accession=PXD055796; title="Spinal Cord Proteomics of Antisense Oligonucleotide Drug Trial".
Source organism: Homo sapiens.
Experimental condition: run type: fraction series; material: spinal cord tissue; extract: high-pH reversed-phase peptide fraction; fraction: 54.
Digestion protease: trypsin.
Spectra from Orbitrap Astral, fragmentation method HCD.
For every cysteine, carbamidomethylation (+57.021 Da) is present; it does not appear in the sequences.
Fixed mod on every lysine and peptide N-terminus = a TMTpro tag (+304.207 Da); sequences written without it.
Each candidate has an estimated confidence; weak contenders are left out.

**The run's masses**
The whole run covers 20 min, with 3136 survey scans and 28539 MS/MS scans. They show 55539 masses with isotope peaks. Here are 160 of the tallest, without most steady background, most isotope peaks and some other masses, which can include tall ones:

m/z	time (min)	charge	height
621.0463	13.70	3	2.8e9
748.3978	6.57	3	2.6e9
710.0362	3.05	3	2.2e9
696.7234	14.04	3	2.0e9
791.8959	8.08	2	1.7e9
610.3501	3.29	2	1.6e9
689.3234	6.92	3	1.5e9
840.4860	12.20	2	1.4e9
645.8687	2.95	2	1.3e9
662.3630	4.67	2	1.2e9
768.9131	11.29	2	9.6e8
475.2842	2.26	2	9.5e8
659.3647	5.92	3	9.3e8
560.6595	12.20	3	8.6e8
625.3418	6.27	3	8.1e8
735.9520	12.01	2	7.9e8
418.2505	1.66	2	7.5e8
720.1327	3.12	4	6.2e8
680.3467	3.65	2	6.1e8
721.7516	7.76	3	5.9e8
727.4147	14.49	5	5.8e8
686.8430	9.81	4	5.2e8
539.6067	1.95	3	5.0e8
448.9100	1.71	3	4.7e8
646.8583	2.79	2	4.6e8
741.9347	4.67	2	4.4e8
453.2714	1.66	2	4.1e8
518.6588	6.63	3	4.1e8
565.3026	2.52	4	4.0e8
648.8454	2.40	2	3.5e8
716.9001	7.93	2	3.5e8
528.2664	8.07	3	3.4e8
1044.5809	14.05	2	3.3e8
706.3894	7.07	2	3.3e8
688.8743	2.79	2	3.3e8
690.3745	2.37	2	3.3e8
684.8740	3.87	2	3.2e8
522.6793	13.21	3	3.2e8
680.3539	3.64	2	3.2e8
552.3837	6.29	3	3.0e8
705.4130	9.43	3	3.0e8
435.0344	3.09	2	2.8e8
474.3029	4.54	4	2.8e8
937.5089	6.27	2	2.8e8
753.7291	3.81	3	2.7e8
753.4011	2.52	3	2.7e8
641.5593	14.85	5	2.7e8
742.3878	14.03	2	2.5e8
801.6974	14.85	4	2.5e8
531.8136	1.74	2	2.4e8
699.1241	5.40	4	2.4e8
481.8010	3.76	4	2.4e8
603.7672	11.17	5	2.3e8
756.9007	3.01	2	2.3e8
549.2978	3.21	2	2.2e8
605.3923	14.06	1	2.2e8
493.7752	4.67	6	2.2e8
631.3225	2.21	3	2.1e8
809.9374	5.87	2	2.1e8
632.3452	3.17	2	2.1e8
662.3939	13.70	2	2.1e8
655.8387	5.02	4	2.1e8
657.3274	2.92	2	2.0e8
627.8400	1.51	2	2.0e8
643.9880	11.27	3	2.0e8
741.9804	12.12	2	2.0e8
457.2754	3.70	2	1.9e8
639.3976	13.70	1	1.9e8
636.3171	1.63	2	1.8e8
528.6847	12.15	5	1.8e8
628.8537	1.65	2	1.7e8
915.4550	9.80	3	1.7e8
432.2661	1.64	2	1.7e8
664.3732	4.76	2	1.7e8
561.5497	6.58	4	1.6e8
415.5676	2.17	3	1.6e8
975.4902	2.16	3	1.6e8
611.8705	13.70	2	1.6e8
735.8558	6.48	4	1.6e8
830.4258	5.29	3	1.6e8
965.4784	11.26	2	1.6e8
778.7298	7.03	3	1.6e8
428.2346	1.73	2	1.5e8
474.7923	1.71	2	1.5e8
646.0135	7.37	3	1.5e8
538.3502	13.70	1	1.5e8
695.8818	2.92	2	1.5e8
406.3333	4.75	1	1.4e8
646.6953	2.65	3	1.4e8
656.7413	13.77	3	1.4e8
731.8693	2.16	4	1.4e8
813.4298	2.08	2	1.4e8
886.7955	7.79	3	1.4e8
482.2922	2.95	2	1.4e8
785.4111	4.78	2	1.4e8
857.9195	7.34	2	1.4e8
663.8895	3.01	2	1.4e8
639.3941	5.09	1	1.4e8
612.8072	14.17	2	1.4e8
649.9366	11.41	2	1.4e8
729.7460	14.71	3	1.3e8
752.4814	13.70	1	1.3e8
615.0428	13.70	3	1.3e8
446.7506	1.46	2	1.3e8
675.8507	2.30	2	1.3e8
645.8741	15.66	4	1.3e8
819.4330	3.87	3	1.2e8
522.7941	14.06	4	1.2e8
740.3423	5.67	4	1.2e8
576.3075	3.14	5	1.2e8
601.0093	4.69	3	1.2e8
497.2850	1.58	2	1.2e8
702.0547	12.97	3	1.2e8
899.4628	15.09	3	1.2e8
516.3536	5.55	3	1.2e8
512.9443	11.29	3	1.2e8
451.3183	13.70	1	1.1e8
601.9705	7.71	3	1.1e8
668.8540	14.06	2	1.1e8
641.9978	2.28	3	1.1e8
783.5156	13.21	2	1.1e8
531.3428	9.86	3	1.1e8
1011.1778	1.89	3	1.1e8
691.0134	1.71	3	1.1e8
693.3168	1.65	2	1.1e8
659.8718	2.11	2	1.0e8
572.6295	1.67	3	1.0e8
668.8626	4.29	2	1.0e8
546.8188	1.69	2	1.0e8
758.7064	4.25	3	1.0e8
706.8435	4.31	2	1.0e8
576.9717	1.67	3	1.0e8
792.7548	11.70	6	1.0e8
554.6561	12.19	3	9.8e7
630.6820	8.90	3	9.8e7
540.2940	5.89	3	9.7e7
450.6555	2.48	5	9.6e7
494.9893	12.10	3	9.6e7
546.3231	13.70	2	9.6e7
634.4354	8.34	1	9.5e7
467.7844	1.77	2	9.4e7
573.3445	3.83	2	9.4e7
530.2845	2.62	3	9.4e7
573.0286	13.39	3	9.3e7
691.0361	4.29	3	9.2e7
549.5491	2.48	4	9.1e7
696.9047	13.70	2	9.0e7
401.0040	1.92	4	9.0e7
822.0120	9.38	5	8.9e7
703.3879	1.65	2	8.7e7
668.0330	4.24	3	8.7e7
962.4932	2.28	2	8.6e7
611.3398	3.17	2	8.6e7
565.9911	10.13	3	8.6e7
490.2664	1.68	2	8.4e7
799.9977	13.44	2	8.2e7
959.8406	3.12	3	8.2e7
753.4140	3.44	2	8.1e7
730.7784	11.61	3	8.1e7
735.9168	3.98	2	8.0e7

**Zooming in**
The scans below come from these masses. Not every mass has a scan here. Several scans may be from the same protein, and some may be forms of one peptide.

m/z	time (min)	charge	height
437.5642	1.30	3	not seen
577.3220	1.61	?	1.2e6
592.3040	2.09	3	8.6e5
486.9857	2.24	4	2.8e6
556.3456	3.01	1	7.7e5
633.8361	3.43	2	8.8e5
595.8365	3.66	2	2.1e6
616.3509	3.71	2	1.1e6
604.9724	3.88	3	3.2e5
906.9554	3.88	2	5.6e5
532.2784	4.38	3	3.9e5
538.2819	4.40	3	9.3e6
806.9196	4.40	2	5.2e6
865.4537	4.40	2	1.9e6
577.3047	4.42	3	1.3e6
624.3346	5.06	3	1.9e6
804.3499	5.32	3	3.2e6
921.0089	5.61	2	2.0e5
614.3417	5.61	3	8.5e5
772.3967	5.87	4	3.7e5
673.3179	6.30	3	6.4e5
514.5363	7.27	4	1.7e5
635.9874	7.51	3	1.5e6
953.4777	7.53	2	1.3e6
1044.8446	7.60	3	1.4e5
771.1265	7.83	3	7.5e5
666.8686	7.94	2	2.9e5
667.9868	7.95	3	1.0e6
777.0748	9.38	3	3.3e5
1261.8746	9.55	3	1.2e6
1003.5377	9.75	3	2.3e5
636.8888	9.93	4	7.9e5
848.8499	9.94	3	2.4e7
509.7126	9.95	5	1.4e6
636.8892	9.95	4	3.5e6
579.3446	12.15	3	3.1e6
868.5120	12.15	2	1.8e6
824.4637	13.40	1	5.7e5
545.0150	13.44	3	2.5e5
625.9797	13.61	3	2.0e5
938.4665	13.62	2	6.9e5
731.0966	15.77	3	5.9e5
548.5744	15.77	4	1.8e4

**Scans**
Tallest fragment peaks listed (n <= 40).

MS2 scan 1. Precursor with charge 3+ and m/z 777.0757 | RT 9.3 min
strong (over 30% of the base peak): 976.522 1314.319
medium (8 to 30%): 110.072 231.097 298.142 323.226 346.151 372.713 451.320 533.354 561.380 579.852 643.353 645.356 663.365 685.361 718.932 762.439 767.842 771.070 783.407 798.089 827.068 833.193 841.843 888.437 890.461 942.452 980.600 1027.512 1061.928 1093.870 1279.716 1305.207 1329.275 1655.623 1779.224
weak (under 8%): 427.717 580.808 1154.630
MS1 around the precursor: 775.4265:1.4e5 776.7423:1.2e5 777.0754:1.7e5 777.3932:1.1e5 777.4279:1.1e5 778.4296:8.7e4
Suggested sequence: EQTVVDVTEQLGDCK
Posterior probability: 90%
Assigned peaks: [(451.32, "y1"), (645.36, "b3-H2O"), (663.37, "b3"), (762.44, "b4"), (771.07, "parent-H2O+++"), (783.41, "y4"), (976.52, "b6")]

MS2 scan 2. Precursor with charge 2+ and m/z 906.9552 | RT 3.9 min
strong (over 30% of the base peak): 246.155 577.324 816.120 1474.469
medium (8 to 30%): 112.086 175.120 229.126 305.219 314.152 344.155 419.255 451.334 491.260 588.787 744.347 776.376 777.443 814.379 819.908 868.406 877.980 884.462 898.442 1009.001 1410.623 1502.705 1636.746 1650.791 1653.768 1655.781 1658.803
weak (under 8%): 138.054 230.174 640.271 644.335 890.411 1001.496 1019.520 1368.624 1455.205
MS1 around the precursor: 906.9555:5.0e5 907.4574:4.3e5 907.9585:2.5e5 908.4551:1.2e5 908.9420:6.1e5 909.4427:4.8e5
Suggested sequence: NGTVTENMSLTDAR
Posterior probability: 85%
Assigned peaks: [(112.09, "R-NH3 immonium"), (175.12, "y1"), (229.13, "y2-NH3"), (246.16, "y2"), (344.16, "y3-NH3"), (419.26, "b1"), (577.32, "b3"), (644.34, "y6-H2O"), (777.44, "b5"), (898.44, "parent-NH3++")]

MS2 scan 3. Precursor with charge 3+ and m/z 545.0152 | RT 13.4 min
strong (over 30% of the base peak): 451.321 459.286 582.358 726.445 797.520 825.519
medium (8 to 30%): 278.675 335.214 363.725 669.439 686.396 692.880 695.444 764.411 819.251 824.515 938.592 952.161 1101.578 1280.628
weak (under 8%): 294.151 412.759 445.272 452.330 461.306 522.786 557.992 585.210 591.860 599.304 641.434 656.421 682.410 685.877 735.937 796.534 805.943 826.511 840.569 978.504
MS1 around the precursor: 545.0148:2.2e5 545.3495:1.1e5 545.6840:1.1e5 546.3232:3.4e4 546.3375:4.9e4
Suggested sequence: PGPIGVLLMK
Posterior probability: 99%
Assigned peaks: [(451.32, "y1"), (459.29, "b2"), (582.36, "y2"), (641.43, "a4"), (669.44, "b4"), (695.44, "y3"), (726.45, "b5"), (797.52, "a6"), (825.52, "b6"), (938.59, "b7")]

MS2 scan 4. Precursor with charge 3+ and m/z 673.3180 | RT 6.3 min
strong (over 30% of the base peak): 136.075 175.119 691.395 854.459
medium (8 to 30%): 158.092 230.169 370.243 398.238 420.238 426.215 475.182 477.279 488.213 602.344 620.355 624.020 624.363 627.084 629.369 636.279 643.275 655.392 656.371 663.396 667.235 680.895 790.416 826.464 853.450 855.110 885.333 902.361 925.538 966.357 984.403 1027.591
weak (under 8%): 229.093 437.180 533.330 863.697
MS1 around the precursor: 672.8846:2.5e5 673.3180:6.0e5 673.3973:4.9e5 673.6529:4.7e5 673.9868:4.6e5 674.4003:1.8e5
Suggested sequence: DLSAYVVNNADDM[Oxidation]DR
Posterior probability: 99%
Assigned peaks: [(136.08, "Y immonium"), (158.09, "y1-NH3"), (175.12, "y1"), (229.09, "internal NN"), (420.24, "b1"), (437.18, "y3"), (488.21, "y4-CH4SO"), (533.33, "b2"), (602.34, "b3-H2O"), (620.36, "b3"), (663.40, "a4"), (667.24, "y5"), (691.40, "b4"), (826.46, "a5"), (854.46, "b5"), (902.36, "y8-CH4SO"), (966.36, "y8")]

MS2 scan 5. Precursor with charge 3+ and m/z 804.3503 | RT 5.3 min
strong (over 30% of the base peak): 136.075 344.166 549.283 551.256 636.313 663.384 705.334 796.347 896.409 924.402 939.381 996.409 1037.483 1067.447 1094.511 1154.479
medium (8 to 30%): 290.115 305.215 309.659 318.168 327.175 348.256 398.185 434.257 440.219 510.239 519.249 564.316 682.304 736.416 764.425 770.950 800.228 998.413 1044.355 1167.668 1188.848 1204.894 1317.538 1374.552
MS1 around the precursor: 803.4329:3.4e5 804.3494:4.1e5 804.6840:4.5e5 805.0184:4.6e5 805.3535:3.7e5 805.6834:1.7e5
Suggested sequence: EDSCQLGYSAGPCMGMTSR
Posterior probability: 99%
Assigned peaks: [(136.08, "Y immonium"), (290.12, "internal GMT"), (305.22, "tag ion"), (434.26, "b1"), (549.28, "b2"), (551.26, "y5"), (636.31, "b3"), (682.30, "y6"), (796.35, "b4"), (896.41, "a5"), (924.40, "b5"), (939.38, "y8"), (996.41, "y9"), (1037.48, "b6"), (1067.45, "y10"), (1094.51, "b7"), (1154.48, "y11"), (1317.54, "y12"), (1374.55, "y13")]

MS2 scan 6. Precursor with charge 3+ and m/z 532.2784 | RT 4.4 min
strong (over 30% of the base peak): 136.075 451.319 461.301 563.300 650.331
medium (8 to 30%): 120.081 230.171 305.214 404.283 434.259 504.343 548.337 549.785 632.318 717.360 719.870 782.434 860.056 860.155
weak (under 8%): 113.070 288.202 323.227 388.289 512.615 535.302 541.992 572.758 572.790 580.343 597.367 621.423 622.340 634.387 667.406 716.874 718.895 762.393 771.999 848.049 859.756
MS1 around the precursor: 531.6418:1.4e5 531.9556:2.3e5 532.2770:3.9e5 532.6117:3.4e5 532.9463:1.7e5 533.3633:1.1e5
Suggested sequence: EESYDFS[Dehydrated]K
Posterior probability: 75%
Other possibilities: EESYD[Dehydrated]FSK (10%)
Assigned peaks for the first candidate: [(120.08, "F immonium"), (136.08, "Y immonium"), (305.21, "tag ion"), (434.26, "b1"), (451.32, "y1"), (535.30, "a2"), (563.30, "b2"), (622.34, "a3"), (632.32, "b3-H2O"), (650.33, "b3"), (667.41, "y3"), (782.43, "y4")]

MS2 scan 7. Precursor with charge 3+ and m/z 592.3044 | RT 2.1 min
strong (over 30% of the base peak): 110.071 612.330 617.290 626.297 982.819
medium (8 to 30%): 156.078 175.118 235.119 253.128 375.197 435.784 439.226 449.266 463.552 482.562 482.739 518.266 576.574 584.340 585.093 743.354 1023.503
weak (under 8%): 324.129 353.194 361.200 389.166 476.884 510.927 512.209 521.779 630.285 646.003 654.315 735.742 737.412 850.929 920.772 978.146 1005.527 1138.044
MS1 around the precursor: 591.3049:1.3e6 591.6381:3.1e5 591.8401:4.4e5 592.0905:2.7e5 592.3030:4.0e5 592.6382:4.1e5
Suggested sequence: SGYHQSASEHGLVV
Posterior probability: 99%
Assigned peaks: [(110.07, "H immonium"), (324.13, "internal EHG"), (375.20, "b4++"), (439.23, "b5++"), (449.27, "b2"), (482.74, "b6++"), (612.33, "b3"), (617.29, "b9-H2O++"), (626.30, "b9++")]

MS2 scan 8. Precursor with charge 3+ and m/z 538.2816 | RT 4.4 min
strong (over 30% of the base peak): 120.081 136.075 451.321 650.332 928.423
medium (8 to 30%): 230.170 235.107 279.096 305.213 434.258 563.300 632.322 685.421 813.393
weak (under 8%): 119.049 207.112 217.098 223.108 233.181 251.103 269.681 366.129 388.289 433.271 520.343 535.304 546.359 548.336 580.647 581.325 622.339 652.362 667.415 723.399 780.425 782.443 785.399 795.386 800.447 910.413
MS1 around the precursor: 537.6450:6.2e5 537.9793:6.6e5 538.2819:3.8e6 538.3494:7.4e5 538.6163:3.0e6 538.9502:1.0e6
Suggested sequence: EESYDFSK
Posterior probability: 99%
Assigned peaks: [(120.08, "F immonium"), (136.08, "Y immonium"), (207.11, "internal FS-CO"), (217.10, "internal FS-H2O"), (223.11, "internal SY-CO"), (235.11, "internal FS"), (251.10, "internal SY"), (269.68, "y2++"), (279.10, "internal YD"), (305.21, "tag ion"), (366.13, "internal SYD"), (434.26, "b1"), (451.32, "y1"), (520.34, "y2-H2O"), (535.30, "a2"), (563.30, "b2"), (622.34, "a3"), (632.32, "b3-H2O"), (650.33, "b3"), (667.42, "y3-H2O"), (685.42, "y3"), (782.44, "y4-H2O"), (785.40, "a4"), (795.39, "b4-H2O"), (800.45, "y4"), (813.39, "b4"), (910.41, "b5-H2O"), (928.42, "b5")]

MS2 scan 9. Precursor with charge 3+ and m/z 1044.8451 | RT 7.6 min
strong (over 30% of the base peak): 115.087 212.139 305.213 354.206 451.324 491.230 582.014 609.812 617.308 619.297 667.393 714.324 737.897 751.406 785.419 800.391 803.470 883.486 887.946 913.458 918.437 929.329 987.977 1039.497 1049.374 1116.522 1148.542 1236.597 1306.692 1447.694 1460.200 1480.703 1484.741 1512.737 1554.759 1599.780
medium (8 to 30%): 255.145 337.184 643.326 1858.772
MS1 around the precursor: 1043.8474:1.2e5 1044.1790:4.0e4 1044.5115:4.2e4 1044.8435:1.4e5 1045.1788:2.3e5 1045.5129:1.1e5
Suggested sequence: LN[Deamidated]RDDDSDLYSPRYSFSEDTK
Posterior probability: 35%
Other possibilities: LNR[Deamidated]DDDSDLYSPRYSFSEDTK (10%)
Assigned peaks for the first candidate: [(451.32, "y1"), (667.39, "y3"), (800.39, "b11++"), (883.49, "y5"), (918.44, "b13-NH3++"), (1116.52, "b16-H2O++"), (1236.60, "b8"), (1484.74, "a10"), (1512.74, "b10"), (1599.78, "b11")]

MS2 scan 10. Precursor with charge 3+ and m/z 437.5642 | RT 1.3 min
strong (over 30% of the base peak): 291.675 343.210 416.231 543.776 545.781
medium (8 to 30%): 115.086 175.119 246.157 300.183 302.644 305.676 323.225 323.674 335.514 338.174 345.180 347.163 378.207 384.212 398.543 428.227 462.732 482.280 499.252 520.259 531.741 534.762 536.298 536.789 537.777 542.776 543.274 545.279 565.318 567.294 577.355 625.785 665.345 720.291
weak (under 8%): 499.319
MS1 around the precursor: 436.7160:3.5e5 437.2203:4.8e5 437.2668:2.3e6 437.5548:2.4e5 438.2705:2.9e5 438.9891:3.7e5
Suggested sequence: SGSEM[Oxidation]RPAR
Posterior probability: 99%
Assigned peaks: [(175.12, "y1"), (246.16, "y2"), (323.67, "y5++"), (343.21, "y3"), (416.23, "parent-CH4SO+++"), (482.28, "y4-NH3"), (499.32, "y4"), (536.30, "b3"), (665.35, "b4")]

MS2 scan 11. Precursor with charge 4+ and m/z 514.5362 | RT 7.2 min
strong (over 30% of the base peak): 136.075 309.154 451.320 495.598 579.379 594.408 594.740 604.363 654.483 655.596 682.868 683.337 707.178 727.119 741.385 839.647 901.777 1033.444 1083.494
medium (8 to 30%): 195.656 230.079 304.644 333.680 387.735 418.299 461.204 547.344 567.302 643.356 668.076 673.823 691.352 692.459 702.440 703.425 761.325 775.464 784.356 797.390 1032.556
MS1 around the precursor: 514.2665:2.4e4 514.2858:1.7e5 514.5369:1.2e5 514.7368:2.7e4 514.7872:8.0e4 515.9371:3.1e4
Suggested sequence: LEGVAEETDNLQK via the M+1 peak
Posterior probability: 99%
Assigned peaks: [(418.30, "b1"), (451.32, "y1"), (547.34, "b2"), (579.38, "y2"), (604.36, "b3"), (692.46, "y3"), (703.43, "b4"), (1032.56, "b7")]

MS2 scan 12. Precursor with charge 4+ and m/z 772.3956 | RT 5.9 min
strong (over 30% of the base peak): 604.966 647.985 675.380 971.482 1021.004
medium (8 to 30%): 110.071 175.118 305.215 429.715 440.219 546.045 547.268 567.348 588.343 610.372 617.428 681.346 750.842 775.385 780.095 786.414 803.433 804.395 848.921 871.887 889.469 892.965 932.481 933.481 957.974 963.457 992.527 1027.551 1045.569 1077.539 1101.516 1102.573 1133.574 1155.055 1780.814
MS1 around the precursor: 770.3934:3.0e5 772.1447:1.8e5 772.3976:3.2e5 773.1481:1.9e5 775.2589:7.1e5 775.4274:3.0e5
Suggested sequence: DVGCSGLHRPQTEAEVLEQSAQTLR via the M+1 peak
Posterior probability: 90%
Assigned peaks: [(110.07, "H immonium"), (175.12, "y1"), (305.22, "tag ion"), (588.34, "y5"), (604.97, "b14+++"), (647.99, "b15+++"), (675.38, "y6"), (786.41, "y7-NH3"), (803.43, "y7"), (804.40, "b19+++"), (932.48, "y8"), (933.48, "y8 isotope"), (971.48, "b15++"), (1021.00, "b16++"), (1027.55, "y9-H2O"), (1045.57, "y9"), (1077.54, "b17++"), (1133.57, "b18-NH3++")]

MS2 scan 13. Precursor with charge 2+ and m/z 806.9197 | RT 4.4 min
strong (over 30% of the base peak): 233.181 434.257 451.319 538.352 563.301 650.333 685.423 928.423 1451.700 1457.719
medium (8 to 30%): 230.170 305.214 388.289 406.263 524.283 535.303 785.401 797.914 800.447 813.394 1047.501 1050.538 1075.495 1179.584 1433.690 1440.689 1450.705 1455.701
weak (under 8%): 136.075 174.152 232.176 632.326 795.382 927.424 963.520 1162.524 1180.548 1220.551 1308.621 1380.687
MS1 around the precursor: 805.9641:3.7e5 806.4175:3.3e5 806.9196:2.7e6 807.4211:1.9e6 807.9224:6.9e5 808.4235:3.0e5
The same neutral mass as scan 8, in a different charge state and at about the same time. Recurring here: that scan's b1, b2, b3, b4, b5, y1, y3 and y4.
Suggested sequence: EESYDFSK
Posterior probability: 99%
Assigned peaks: [(136.08, "Y immonium"), (305.21, "tag ion"), (406.26, "a1"), (434.26, "b1"), (451.32, "y1"), (535.30, "a2"), (538.35, "y2"), (563.30, "b2"), (632.33, "b3-H2O"), (650.33, "b3"), (685.42, "y3"), (785.40, "a4"), (795.38, "b4-H2O"), (797.91, "parent-H2O++"), (800.45, "y4"), (813.39, "b4"), (928.42, "b5"), (963.52, "y5"), (1047.50, "a6"), (1050.54, "y6"), (1075.50, "b6"), (1162.52, "b7"), (1179.58, "y7")]

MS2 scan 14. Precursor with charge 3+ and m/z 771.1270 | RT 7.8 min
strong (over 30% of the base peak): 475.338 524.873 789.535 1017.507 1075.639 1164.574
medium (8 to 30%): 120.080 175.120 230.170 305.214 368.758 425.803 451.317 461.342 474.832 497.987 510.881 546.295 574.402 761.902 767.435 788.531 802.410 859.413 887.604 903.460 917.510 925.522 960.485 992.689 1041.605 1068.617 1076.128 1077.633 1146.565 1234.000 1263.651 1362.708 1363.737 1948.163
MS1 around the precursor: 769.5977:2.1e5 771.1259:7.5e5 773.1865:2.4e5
Suggested sequence: KLVVVFGGTGAQGGSVAR
Posterior probability: 99%
Assigned peaks: [(120.08, "F immonium"), (175.12, "y1"), (305.21, "tag ion"), (425.80, "b2++"), (475.34, "b3++"), (524.87, "b4++"), (546.30, "y6"), (574.40, "b5++"), (802.41, "y9"), (903.46, "y10"), (960.49, "y11"), (1017.51, "y12"), (1146.57, "y13-H2O"), (1164.57, "y13"), (1263.65, "y14"), (1362.71, "y15")]

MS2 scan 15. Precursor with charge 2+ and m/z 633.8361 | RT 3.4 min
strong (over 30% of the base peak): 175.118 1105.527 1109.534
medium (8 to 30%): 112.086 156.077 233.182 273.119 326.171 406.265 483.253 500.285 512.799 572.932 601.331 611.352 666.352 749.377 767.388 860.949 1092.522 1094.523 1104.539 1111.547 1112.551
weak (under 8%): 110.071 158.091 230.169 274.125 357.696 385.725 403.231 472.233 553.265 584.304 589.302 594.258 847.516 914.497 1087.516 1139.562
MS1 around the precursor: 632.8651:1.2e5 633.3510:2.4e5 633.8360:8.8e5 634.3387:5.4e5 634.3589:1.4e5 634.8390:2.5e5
Suggested sequence: TMETPLDR
Posterior probability: 99%
Assigned peaks: [(112.09, "R-NH3 immonium"), (158.09, "y1-NH3"), (175.12, "y1"), (273.12, "y2-NH3"), (326.17, "internal PLD"), (403.23, "y3"), (406.27, "b1"), (483.25, "y4-NH3"), (500.29, "y4"), (584.30, "y5-NH3"), (601.33, "y5"), (666.35, "b3"), (749.38, "b4-H2O"), (767.39, "b4")]

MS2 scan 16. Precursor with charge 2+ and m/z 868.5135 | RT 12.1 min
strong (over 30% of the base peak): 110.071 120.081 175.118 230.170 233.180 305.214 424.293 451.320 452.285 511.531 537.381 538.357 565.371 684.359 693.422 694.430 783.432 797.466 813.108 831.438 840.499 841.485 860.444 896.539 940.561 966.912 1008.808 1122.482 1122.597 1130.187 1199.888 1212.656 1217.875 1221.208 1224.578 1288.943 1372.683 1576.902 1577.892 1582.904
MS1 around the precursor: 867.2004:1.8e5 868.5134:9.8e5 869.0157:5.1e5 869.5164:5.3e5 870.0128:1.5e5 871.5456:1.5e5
Suggested sequence: FLQFVTGTSK
Posterior probability: 99%
Assigned peaks: [(120.08, "F immonium"), (305.21, "tag ion"), (424.29, "a1"), (451.32, "y1"), (452.29, "b1"), (537.38, "a2"), (538.36, "y2"), (565.37, "b2"), (693.42, "b3"), (797.47, "y5"), (840.50, "b4"), (896.54, "y6")]

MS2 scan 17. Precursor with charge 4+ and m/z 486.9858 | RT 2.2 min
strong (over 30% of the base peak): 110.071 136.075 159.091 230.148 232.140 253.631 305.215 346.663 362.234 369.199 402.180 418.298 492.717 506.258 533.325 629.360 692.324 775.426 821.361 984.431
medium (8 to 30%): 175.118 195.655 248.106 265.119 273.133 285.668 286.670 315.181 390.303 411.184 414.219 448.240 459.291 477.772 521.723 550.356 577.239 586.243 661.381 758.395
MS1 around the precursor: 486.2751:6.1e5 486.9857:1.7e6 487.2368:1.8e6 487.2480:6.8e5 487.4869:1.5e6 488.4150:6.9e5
Suggested sequence: IDQNWYEGEHHGR
Posterior probability: 99%
Assigned peaks: [(110.07, "H immonium"), (136.08, "Y immonium"), (159.09, "W immonium"), (175.12, "y1"), (232.14, "y2"), (253.63, "y4++"), (305.22, "tag ion"), (346.66, "y6++"), (369.20, "y3"), (390.30, "a1"), (402.18, "y7-H2O++"), (411.18, "y7++"), (418.30, "b1"), (492.72, "y8++"), (506.26, "y4"), (533.33, "b2"), (577.24, "y9-NH3++"), (661.38, "b3"), (692.32, "y6"), (758.40, "b4-NH3"), (775.43, "b4"), (821.36, "y7"), (984.43, "y8")]

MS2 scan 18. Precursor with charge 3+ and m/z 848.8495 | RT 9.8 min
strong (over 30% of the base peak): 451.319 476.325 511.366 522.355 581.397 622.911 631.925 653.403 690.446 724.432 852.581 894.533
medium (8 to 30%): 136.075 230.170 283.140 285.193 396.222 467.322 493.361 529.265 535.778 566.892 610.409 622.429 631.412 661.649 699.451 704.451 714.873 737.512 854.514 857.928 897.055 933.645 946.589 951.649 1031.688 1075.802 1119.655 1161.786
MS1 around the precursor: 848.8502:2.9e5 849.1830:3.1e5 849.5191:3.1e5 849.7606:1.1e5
Suggested sequence: KLTPITYPQGLAMAK
Posterior probability: 99%
Assigned peaks: [(136.08, "Y immonium"), (283.14, "internal PQG"), (396.22, "internal PQGL"), (451.32, "y1"), (467.32, "b3-H2O++"), (476.33, "b3++"), (522.36, "y2"), (581.40, "b5++"), (622.91, "b6-H2O++"), (631.93, "b6++"), (653.40, "y3"), (704.45, "b7-H2O++"), (724.43, "y4"), (737.51, "b1"), (854.51, "b10++"), (894.53, "y6"), (933.65, "b3-H2O"), (946.59, "b12++"), (951.65, "b3"), (1031.69, "b4-NH3"), (1119.66, "y8"), (1161.79, "b5")]

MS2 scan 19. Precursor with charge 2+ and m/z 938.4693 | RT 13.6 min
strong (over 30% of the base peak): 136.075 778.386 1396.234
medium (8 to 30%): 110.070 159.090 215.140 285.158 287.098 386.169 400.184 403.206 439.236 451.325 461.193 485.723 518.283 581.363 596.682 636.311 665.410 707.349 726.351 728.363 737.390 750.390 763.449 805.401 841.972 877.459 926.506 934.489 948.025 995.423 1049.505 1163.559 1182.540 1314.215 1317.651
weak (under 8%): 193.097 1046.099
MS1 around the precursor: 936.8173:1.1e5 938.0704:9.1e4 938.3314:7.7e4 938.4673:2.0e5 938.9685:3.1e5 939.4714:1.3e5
Suggested sequence: DTDAAVGDNIGYITF
Posterior probability: 98%
Assigned peaks: [(136.08, "Y immonium"), (287.10, "internal GDN"), (386.17, "internal VGDN"), (400.18, "internal GDNI"), (636.31, "b3"), (707.35, "b4"), (750.39, "a5"), (778.39, "b5"), (877.46, "b6"), (934.49, "b7"), (1049.51, "b8"), (1163.56, "b9")]

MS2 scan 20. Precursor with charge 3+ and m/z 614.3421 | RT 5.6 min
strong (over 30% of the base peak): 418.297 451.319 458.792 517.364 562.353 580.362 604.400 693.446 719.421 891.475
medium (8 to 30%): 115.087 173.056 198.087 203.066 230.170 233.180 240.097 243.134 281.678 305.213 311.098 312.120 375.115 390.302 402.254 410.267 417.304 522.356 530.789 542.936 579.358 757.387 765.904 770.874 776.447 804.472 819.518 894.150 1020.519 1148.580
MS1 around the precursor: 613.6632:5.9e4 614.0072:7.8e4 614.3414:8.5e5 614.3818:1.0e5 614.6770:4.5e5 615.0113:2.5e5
Suggested sequence: IVSN[Deamidated]GDEQLEK
Posterior probability: 99%
Assigned peaks: [(173.06, "internal N[Deamidated]G"), (203.07, "internal SN[Deamidated]"), (243.13, "internal LE"), (281.68, "y2-H2O++"), (305.21, "tag ion"), (375.12, "internal SN[Deamidated]GD"), (390.30, "a1"), (402.25, "y4-H2O++"), (418.30, "b1"), (451.32, "y1"), (517.36, "b2"), (562.35, "y2-H2O"), (580.36, "y2"), (604.40, "b3"), (693.45, "y3"), (719.42, "b4"), (776.45, "b5"), (804.47, "y4-NH3"), (891.48, "b6"), (1020.52, "b7"), (1148.58, "b8")]

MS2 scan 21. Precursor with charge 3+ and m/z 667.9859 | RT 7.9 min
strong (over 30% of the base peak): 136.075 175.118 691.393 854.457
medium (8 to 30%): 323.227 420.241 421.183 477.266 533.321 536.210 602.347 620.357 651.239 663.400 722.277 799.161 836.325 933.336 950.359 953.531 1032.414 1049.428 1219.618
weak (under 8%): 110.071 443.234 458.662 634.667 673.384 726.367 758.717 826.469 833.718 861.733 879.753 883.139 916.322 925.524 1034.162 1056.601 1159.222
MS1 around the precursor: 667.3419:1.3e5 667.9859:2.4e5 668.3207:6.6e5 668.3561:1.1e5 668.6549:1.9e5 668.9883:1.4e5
Compared with scan 4, this peptide measures about 16.00 Da lighter. Recurring here: scan 4's b1, b2, b3, b4, b5 and y1. Shifted by that mass: scan 4's y3 to 421.18, y5 to 651.24, y8 to 950.36.
Suggested sequence: DLSAYVVNNADDMDR
Posterior probability: 99%
Assigned peaks: [(136.08, "Y immonium"), (175.12, "y1"), (420.24, "b1"), (421.18, "y3"), (533.32, "b2"), (536.21, "y4"), (602.35, "b3-H2O"), (620.36, "b3"), (651.24, "y5"), (663.40, "a4"), (673.38, "b4-H2O"), (691.39, "b4"), (722.28, "y6"), (836.33, "y7"), (854.46, "b5"), (925.52, "a6"), (933.34, "y8-NH3"), (950.36, "y8"), (953.53, "b6"), (1032.41, "y9-NH3"), (1049.43, "y9")]

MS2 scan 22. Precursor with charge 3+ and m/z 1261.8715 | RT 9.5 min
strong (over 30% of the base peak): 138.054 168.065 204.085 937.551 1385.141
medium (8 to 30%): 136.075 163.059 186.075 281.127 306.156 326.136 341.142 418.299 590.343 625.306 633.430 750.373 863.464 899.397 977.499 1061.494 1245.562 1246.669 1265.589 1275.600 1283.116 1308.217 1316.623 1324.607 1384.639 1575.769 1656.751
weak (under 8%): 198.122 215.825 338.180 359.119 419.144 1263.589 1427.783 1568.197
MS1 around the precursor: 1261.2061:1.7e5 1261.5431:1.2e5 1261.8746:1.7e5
Suggested sequence: unidentified

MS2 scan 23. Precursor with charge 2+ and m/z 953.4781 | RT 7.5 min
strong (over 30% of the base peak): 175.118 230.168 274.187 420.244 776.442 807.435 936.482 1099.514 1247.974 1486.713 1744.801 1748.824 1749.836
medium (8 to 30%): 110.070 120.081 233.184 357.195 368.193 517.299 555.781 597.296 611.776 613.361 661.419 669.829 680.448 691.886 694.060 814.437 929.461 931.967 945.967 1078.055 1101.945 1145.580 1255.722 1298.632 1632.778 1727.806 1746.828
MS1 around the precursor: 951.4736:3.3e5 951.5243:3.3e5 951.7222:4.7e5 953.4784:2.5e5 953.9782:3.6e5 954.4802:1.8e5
Suggested sequence: DTSSFQEGTVFEVR
Posterior probability: 90%
Assigned peaks: [(120.08, "F immonium"), (175.12, "y1"), (274.19, "y2"), (420.24, "b1"), (597.30, "y10-H2O++"), (807.44, "y7"), (936.48, "y8"), (1099.51, "b7"), (1298.63, "y11"), (1486.71, "y13"), (1632.78, "b12")]

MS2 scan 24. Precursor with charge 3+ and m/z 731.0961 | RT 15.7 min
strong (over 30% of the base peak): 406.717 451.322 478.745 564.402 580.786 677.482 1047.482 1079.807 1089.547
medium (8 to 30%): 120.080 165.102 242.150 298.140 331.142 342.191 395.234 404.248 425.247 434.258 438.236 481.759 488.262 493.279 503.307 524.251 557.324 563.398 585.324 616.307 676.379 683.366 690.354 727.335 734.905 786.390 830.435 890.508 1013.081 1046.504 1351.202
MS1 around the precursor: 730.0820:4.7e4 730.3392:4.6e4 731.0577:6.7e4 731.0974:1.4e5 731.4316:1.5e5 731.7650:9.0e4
Suggested sequence: GGYTFCGLAALVILK
Posterior probability: 90%
Assigned peaks: [(120.08, "F immonium"), (242.15, "internal GLA"), (331.14, "internal CGL"), (451.32, "y1"), (564.40, "y2"), (677.48, "y3"), (683.37, "b4"), (830.44, "b5"), (1047.48, "b7")]

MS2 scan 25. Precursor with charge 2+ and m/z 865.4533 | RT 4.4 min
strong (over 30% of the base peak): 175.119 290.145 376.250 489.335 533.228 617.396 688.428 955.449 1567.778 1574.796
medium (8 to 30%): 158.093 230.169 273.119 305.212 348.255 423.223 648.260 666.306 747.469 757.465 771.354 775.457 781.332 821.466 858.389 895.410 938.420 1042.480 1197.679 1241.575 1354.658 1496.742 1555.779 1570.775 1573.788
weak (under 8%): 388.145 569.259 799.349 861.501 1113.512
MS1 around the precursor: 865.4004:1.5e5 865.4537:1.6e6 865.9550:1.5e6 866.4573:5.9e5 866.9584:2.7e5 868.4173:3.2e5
Suggested sequence: ALQASPPLDQDDR
Posterior probability: 99%
Assigned peaks: [(158.09, "y1-NH3"), (175.12, "y1"), (273.12, "y2-NH3"), (290.15, "y2"), (305.21, "tag ion"), (348.26, "a1"), (376.25, "b1"), (388.15, "y3-NH3"), (423.22, "internal PPLD"), (489.34, "b2"), (533.23, "y4"), (569.26, "internal PLDQD"), (617.40, "b3"), (648.26, "y5"), (666.31, "internal PPLDQD"), (688.43, "b4"), (747.47, "a5"), (757.47, "b5-H2O"), (775.46, "b5"), (858.39, "y7"), (938.42, "y8-NH3"), (955.45, "y8"), (1042.48, "y9"), (1113.51, "y10"), (1197.68, "b9"), (1241.58, "y11"), (1354.66, "y12"), (1555.78, "b12")]

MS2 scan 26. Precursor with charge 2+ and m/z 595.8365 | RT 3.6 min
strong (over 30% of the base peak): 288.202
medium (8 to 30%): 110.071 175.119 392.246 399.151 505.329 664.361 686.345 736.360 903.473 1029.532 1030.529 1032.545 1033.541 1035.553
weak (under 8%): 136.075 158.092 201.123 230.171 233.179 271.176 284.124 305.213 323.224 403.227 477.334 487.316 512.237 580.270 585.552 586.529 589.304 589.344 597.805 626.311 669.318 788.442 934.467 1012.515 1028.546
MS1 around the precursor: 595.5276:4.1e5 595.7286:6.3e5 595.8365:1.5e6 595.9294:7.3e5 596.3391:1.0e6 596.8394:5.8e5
Suggested sequence: SLPGEDLR
Posterior probability: 99%
Assigned peaks: [(158.09, "y1-NH3"), (175.12, "y1"), (271.18, "y2-NH3"), (284.12, "internal PGE"), (288.20, "y2"), (305.21, "tag ion"), (392.25, "b1"), (399.15, "internal PGED"), (403.23, "y3"), (477.33, "a2"), (487.32, "b2-H2O"), (505.33, "b2"), (512.24, "internal PGEDL"), (669.32, "y6-NH3"), (686.35, "y6"), (788.44, "b5"), (903.47, "b6")]

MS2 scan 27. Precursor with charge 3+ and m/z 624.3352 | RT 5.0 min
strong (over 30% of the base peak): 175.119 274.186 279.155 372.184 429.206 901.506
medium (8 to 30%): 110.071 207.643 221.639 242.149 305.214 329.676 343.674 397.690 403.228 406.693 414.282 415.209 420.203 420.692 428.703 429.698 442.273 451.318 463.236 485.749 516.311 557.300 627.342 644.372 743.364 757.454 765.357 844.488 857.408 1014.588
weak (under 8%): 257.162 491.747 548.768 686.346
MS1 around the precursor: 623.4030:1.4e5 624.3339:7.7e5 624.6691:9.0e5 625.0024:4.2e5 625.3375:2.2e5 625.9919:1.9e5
Suggested sequence: HDEGNLGSLQLEVR
Posterior probability: 99%
Assigned peaks: [(110.07, "H immonium"), (175.12, "y1"), (221.64, "b1++"), (242.15, "internal LQ"), (257.16, "y2-NH3"), (274.19, "y2"), (279.16, "b2++"), (305.21, "tag ion"), (343.67, "b3++"), (372.18, "b4++"), (403.23, "y3"), (414.28, "a1"), (420.20, "b5-H2O++"), (420.69, "b5-NH3++"), (429.21, "b5++"), (442.27, "b1"), (485.75, "b6++"), (516.31, "y4"), (548.77, "b8-H2O++"), (557.30, "b2"), (627.34, "y5-NH3"), (644.37, "y5"), (686.35, "b3"), (743.36, "b4"), (757.45, "y6"), (844.49, "y7"), (857.41, "b5"), (901.51, "y8"), (1014.59, "y9")]

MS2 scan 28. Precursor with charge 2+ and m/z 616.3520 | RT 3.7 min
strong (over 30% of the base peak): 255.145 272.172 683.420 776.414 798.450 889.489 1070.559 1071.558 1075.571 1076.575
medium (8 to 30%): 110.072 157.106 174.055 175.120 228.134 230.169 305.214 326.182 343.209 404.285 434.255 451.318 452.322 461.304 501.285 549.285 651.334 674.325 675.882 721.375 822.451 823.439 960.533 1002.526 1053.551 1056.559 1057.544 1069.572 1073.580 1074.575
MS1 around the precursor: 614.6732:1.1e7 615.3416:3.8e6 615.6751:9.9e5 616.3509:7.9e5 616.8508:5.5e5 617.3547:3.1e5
Suggested sequence: EDLNIAPR
Posterior probability: 99%
Assigned peaks: [(175.12, "y1"), (228.13, "internal LN"), (255.15, "y2-NH3"), (272.17, "y2"), (305.21, "tag ion"), (326.18, "y3-NH3"), (343.21, "y3"), (434.26, "b1"), (549.29, "b2"), (683.42, "y6"), (776.41, "b4"), (798.45, "y7"), (889.49, "b5"), (960.53, "b6")]

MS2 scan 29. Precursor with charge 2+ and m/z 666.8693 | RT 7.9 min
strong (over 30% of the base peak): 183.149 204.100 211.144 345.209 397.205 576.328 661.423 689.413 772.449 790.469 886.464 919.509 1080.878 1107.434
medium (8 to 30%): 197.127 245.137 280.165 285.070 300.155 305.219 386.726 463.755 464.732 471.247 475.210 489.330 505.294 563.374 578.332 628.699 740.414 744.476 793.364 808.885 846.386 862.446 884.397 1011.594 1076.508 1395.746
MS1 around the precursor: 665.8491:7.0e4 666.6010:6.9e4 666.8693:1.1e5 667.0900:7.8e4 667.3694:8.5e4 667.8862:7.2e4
Suggested sequence: AEALTEPLNA
Posterior probability: 99%
Assigned peaks: [(204.10, "y2"), (300.16, "y3-NH3"), (397.21, "y4-NH3"), (505.29, "b2"), (576.33, "b3"), (661.42, "a4"), (689.41, "b4"), (772.45, "b5-H2O"), (790.47, "b5"), (919.51, "b6")]

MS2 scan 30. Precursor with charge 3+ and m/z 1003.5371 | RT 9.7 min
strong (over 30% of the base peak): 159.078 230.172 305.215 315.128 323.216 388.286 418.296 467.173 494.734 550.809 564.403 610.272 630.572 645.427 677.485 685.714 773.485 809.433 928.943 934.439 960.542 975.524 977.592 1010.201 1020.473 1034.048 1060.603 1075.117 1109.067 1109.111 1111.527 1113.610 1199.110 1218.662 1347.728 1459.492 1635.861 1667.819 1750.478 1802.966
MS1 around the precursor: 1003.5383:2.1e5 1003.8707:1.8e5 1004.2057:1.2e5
Suggested sequence: VAGIQEGTSAEQEGLQEGDQILK
Posterior probability: 90%
Assigned peaks: [(305.22, "tag ion"), (315.13, "internal QEG"), (564.40, "y2"), (645.43, "b4"), (677.49, "y3"), (773.49, "b5"), (977.59, "y6"), (1060.60, "b8"), (1218.66, "b10"), (1347.73, "b11")]

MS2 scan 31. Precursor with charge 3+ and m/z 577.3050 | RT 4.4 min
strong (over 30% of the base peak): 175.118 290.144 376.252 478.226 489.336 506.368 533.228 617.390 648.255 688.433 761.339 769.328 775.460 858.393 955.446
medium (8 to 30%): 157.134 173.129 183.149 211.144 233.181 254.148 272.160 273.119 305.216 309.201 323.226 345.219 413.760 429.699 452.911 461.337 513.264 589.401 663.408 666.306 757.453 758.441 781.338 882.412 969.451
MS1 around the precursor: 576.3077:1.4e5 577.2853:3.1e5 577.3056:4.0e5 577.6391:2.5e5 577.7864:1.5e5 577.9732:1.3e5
Same neutral mass as scan 25, in a different charge state and at about the same time. Shared peaks include scan 25's b4, b5, y1, y2, y4, y5, y7 and y8.
Suggested sequence: ALQASPPLDQDDR
Posterior probability: 99%
Assigned peaks: [(175.12, "y1"), (183.15, "internal PL-CO"), (211.14, "internal PL"), (273.12, "y2-NH3"), (290.14, "y2"), (305.22, "tag ion"), (376.25, "b1"), (429.70, "y7++"), (461.34, "a2"), (478.23, "y8++"), (489.34, "b2"), (533.23, "y4"), (589.40, "a3"), (617.39, "b3"), (648.26, "y5"), (666.31, "internal PPLDQD"), (688.43, "b4"), (757.45, "b5-H2O"), (758.44, "b5-NH3"), (761.34, "y6"), (775.46, "b5"), (858.39, "y7"), (955.45, "y8")]

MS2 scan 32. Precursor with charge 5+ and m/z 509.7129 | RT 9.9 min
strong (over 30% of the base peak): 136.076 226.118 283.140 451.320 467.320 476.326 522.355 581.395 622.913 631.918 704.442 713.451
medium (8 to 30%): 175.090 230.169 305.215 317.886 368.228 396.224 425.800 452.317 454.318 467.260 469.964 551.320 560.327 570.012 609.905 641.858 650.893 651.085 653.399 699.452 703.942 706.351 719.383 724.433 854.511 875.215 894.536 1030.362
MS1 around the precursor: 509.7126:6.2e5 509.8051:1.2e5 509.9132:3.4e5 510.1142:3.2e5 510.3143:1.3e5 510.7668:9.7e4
Same neutral mass as scan 18, at another charge and at about the same time. Shared peaks include that scan's b5++, b6++, b10++, y1, y2, y3, y4 and y6.
Suggested sequence: KLTPITYPQGLAMAK
Posterior probability: 99%
Assigned peaks: [(136.08, "Y immonium"), (226.12, "internal PQ"), (283.14, "internal PQG"), (305.22, "tag ion"), (396.22, "internal PQGL"), (425.80, "b2++"), (451.32, "y1"), (467.26, "internal PQGLA"), (467.32, "b3-H2O++"), (476.33, "b3++"), (522.36, "y2"), (560.33, "y8++"), (581.40, "b5++"), (622.91, "b6-H2O++"), (631.92, "b6++"), (641.86, "y9++"), (653.40, "y3"), (704.44, "b7-H2O++"), (713.45, "b7++"), (724.43, "y4"), (854.51, "b10++"), (894.54, "y6")]

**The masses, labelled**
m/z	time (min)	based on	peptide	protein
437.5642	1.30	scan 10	SGSEM[Oxidation]RPAR	SORBS1 (or a close relative)
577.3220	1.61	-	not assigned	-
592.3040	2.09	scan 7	SGYHQSASEHGLVV	ESD
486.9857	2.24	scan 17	IDQNWYEGEHHGR	SORBS1 (or a close relative)
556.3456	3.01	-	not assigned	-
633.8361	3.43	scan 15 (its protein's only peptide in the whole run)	TMETPLDR	PCDH9 (rests on one peptide)
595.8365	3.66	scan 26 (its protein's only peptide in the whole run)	SLPGEDLR	PEX10 (rests on one peptide)
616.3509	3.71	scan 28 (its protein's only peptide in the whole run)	EDLNIAPR	ADO (rests on one peptide)
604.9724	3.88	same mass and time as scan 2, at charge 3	NGTVTENMSLTDAR	TJP2
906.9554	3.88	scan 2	NGTVTENMSLTDAR	TJP2
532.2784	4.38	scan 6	EESYDFS[Dehydrated]K (site uncertain)	TJP2
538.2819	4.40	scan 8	EESYDFSK	TJP2
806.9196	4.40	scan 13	EESYDFSK	TJP2
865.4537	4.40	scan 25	ALQASPPLDQDDR	TJP2
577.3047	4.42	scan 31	ALQASPPLDQDDR	TJP2
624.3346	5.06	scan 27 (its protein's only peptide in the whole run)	HDEGNLGSLQLEVR	RASA4 (or a close relative) (rests on one peptide)
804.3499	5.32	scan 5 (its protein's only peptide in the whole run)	EDSCQLGYSAGPCMGMTSR	AMBP (rests on one peptide)
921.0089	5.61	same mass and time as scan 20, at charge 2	IVSN[Deamidated]GDEQLEK	RABGAP1L
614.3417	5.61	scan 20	IVSN[Deamidated]GDEQLEK	RABGAP1L
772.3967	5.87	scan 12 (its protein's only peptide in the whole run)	DVGCSGLHRPQTEAEVLEQSAQTLR via the M+1 peak	RASA4 (or a close relative) (rests on one peptide)
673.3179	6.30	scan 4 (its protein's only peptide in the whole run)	DLSAYVVNNADDM[Oxidation]DR	KIF3A (rests on one peptide)
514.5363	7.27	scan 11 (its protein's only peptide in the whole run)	LEGVAEETDNLQK via the M+1 peak	LAMA1 (rests on one peptide)
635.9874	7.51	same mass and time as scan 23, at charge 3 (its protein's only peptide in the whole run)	DTSSFQEGTVFEVR	SH3PXD2B (rests on one peptide)
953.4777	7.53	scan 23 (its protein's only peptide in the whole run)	DTSSFQEGTVFEVR	SH3PXD2B (rests on one peptide)
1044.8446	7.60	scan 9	LN[Deamidated]RDDDSDLYSPRYSFSEDTK (only a guess)	SORBS1 (or a close relative), if the peptide is right
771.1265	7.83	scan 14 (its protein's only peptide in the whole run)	KLVVVFGGTGAQGGSVAR	NMRAL1 (rests on one peptide)
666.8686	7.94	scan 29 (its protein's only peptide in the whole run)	AEALTEPLNA	CMTM6 (rests on one peptide)
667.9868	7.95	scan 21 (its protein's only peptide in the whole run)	DLSAYVVNNADDMDR	KIF3A (rests on one peptide)
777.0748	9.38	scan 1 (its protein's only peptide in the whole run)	EQTVVDVTEQLGDCK	RPAP2 (rests on one peptide)
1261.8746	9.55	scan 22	not assigned	-
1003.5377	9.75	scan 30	VAGIQEGTSAEQEGLQEGDQILK	TJP2
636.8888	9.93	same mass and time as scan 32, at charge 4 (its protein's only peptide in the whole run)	KLTPITYPQGLAMAK	RAC1 (rests on one peptide)
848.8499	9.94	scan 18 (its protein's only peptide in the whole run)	KLTPITYPQGLAMAK	RAC1 (rests on one peptide)
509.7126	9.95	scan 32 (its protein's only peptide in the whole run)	KLTPITYPQGLAMAK	RAC1 (rests on one peptide)
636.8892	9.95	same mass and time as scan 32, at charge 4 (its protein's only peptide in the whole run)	KLTPITYPQGLAMAK	RAC1 (rests on one peptide)
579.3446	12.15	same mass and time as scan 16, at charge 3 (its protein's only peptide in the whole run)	FLQFVTGTSK	HUWE1 (rests on one peptide)
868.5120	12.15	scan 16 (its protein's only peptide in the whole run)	FLQFVTGTSK	HUWE1 (rests on one peptide)
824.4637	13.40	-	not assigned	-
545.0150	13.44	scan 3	PGPIGVLLMK	TJP2
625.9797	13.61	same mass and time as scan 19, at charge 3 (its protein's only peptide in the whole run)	DTDAAVGDNIGYITF	ARPC2 (rests on one peptide)
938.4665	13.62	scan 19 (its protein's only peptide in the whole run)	DTDAAVGDNIGYITF	ARPC2 (rests on one peptide)
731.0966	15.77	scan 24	GGYTFCGLAALVILK	FNTB
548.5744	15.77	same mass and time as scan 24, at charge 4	GGYTFCGLAALVILK	FNTB

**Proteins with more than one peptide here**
- Scans 2, 3, 6, 8, 13, 25, 30 and 31: 5 peptides of Tight junction protein 2 (TJP2, Q9UDY2). These scans cover residues 126-138, 303-312, 354-367, 535-557 and 1004-1011 of its 1190 residues.
- Scans 10 and 17: 2 peptides of Isoform 3 of Sorbin and SH3 domain-containing protein 1 (SORBS1, Q9BX66-3). These scans cover residues 642-650 and 677-689 of its 905 residues. Each could also come from a close relative. Scan 9 may belong here too.
- Scans 12 and 27: 2 peptides of Ras GTPase-activating protein 4 (RASA4, O43374). These scans cover residues 244-257 and 393-417 of its 803 residues. Each could also come from a close relative.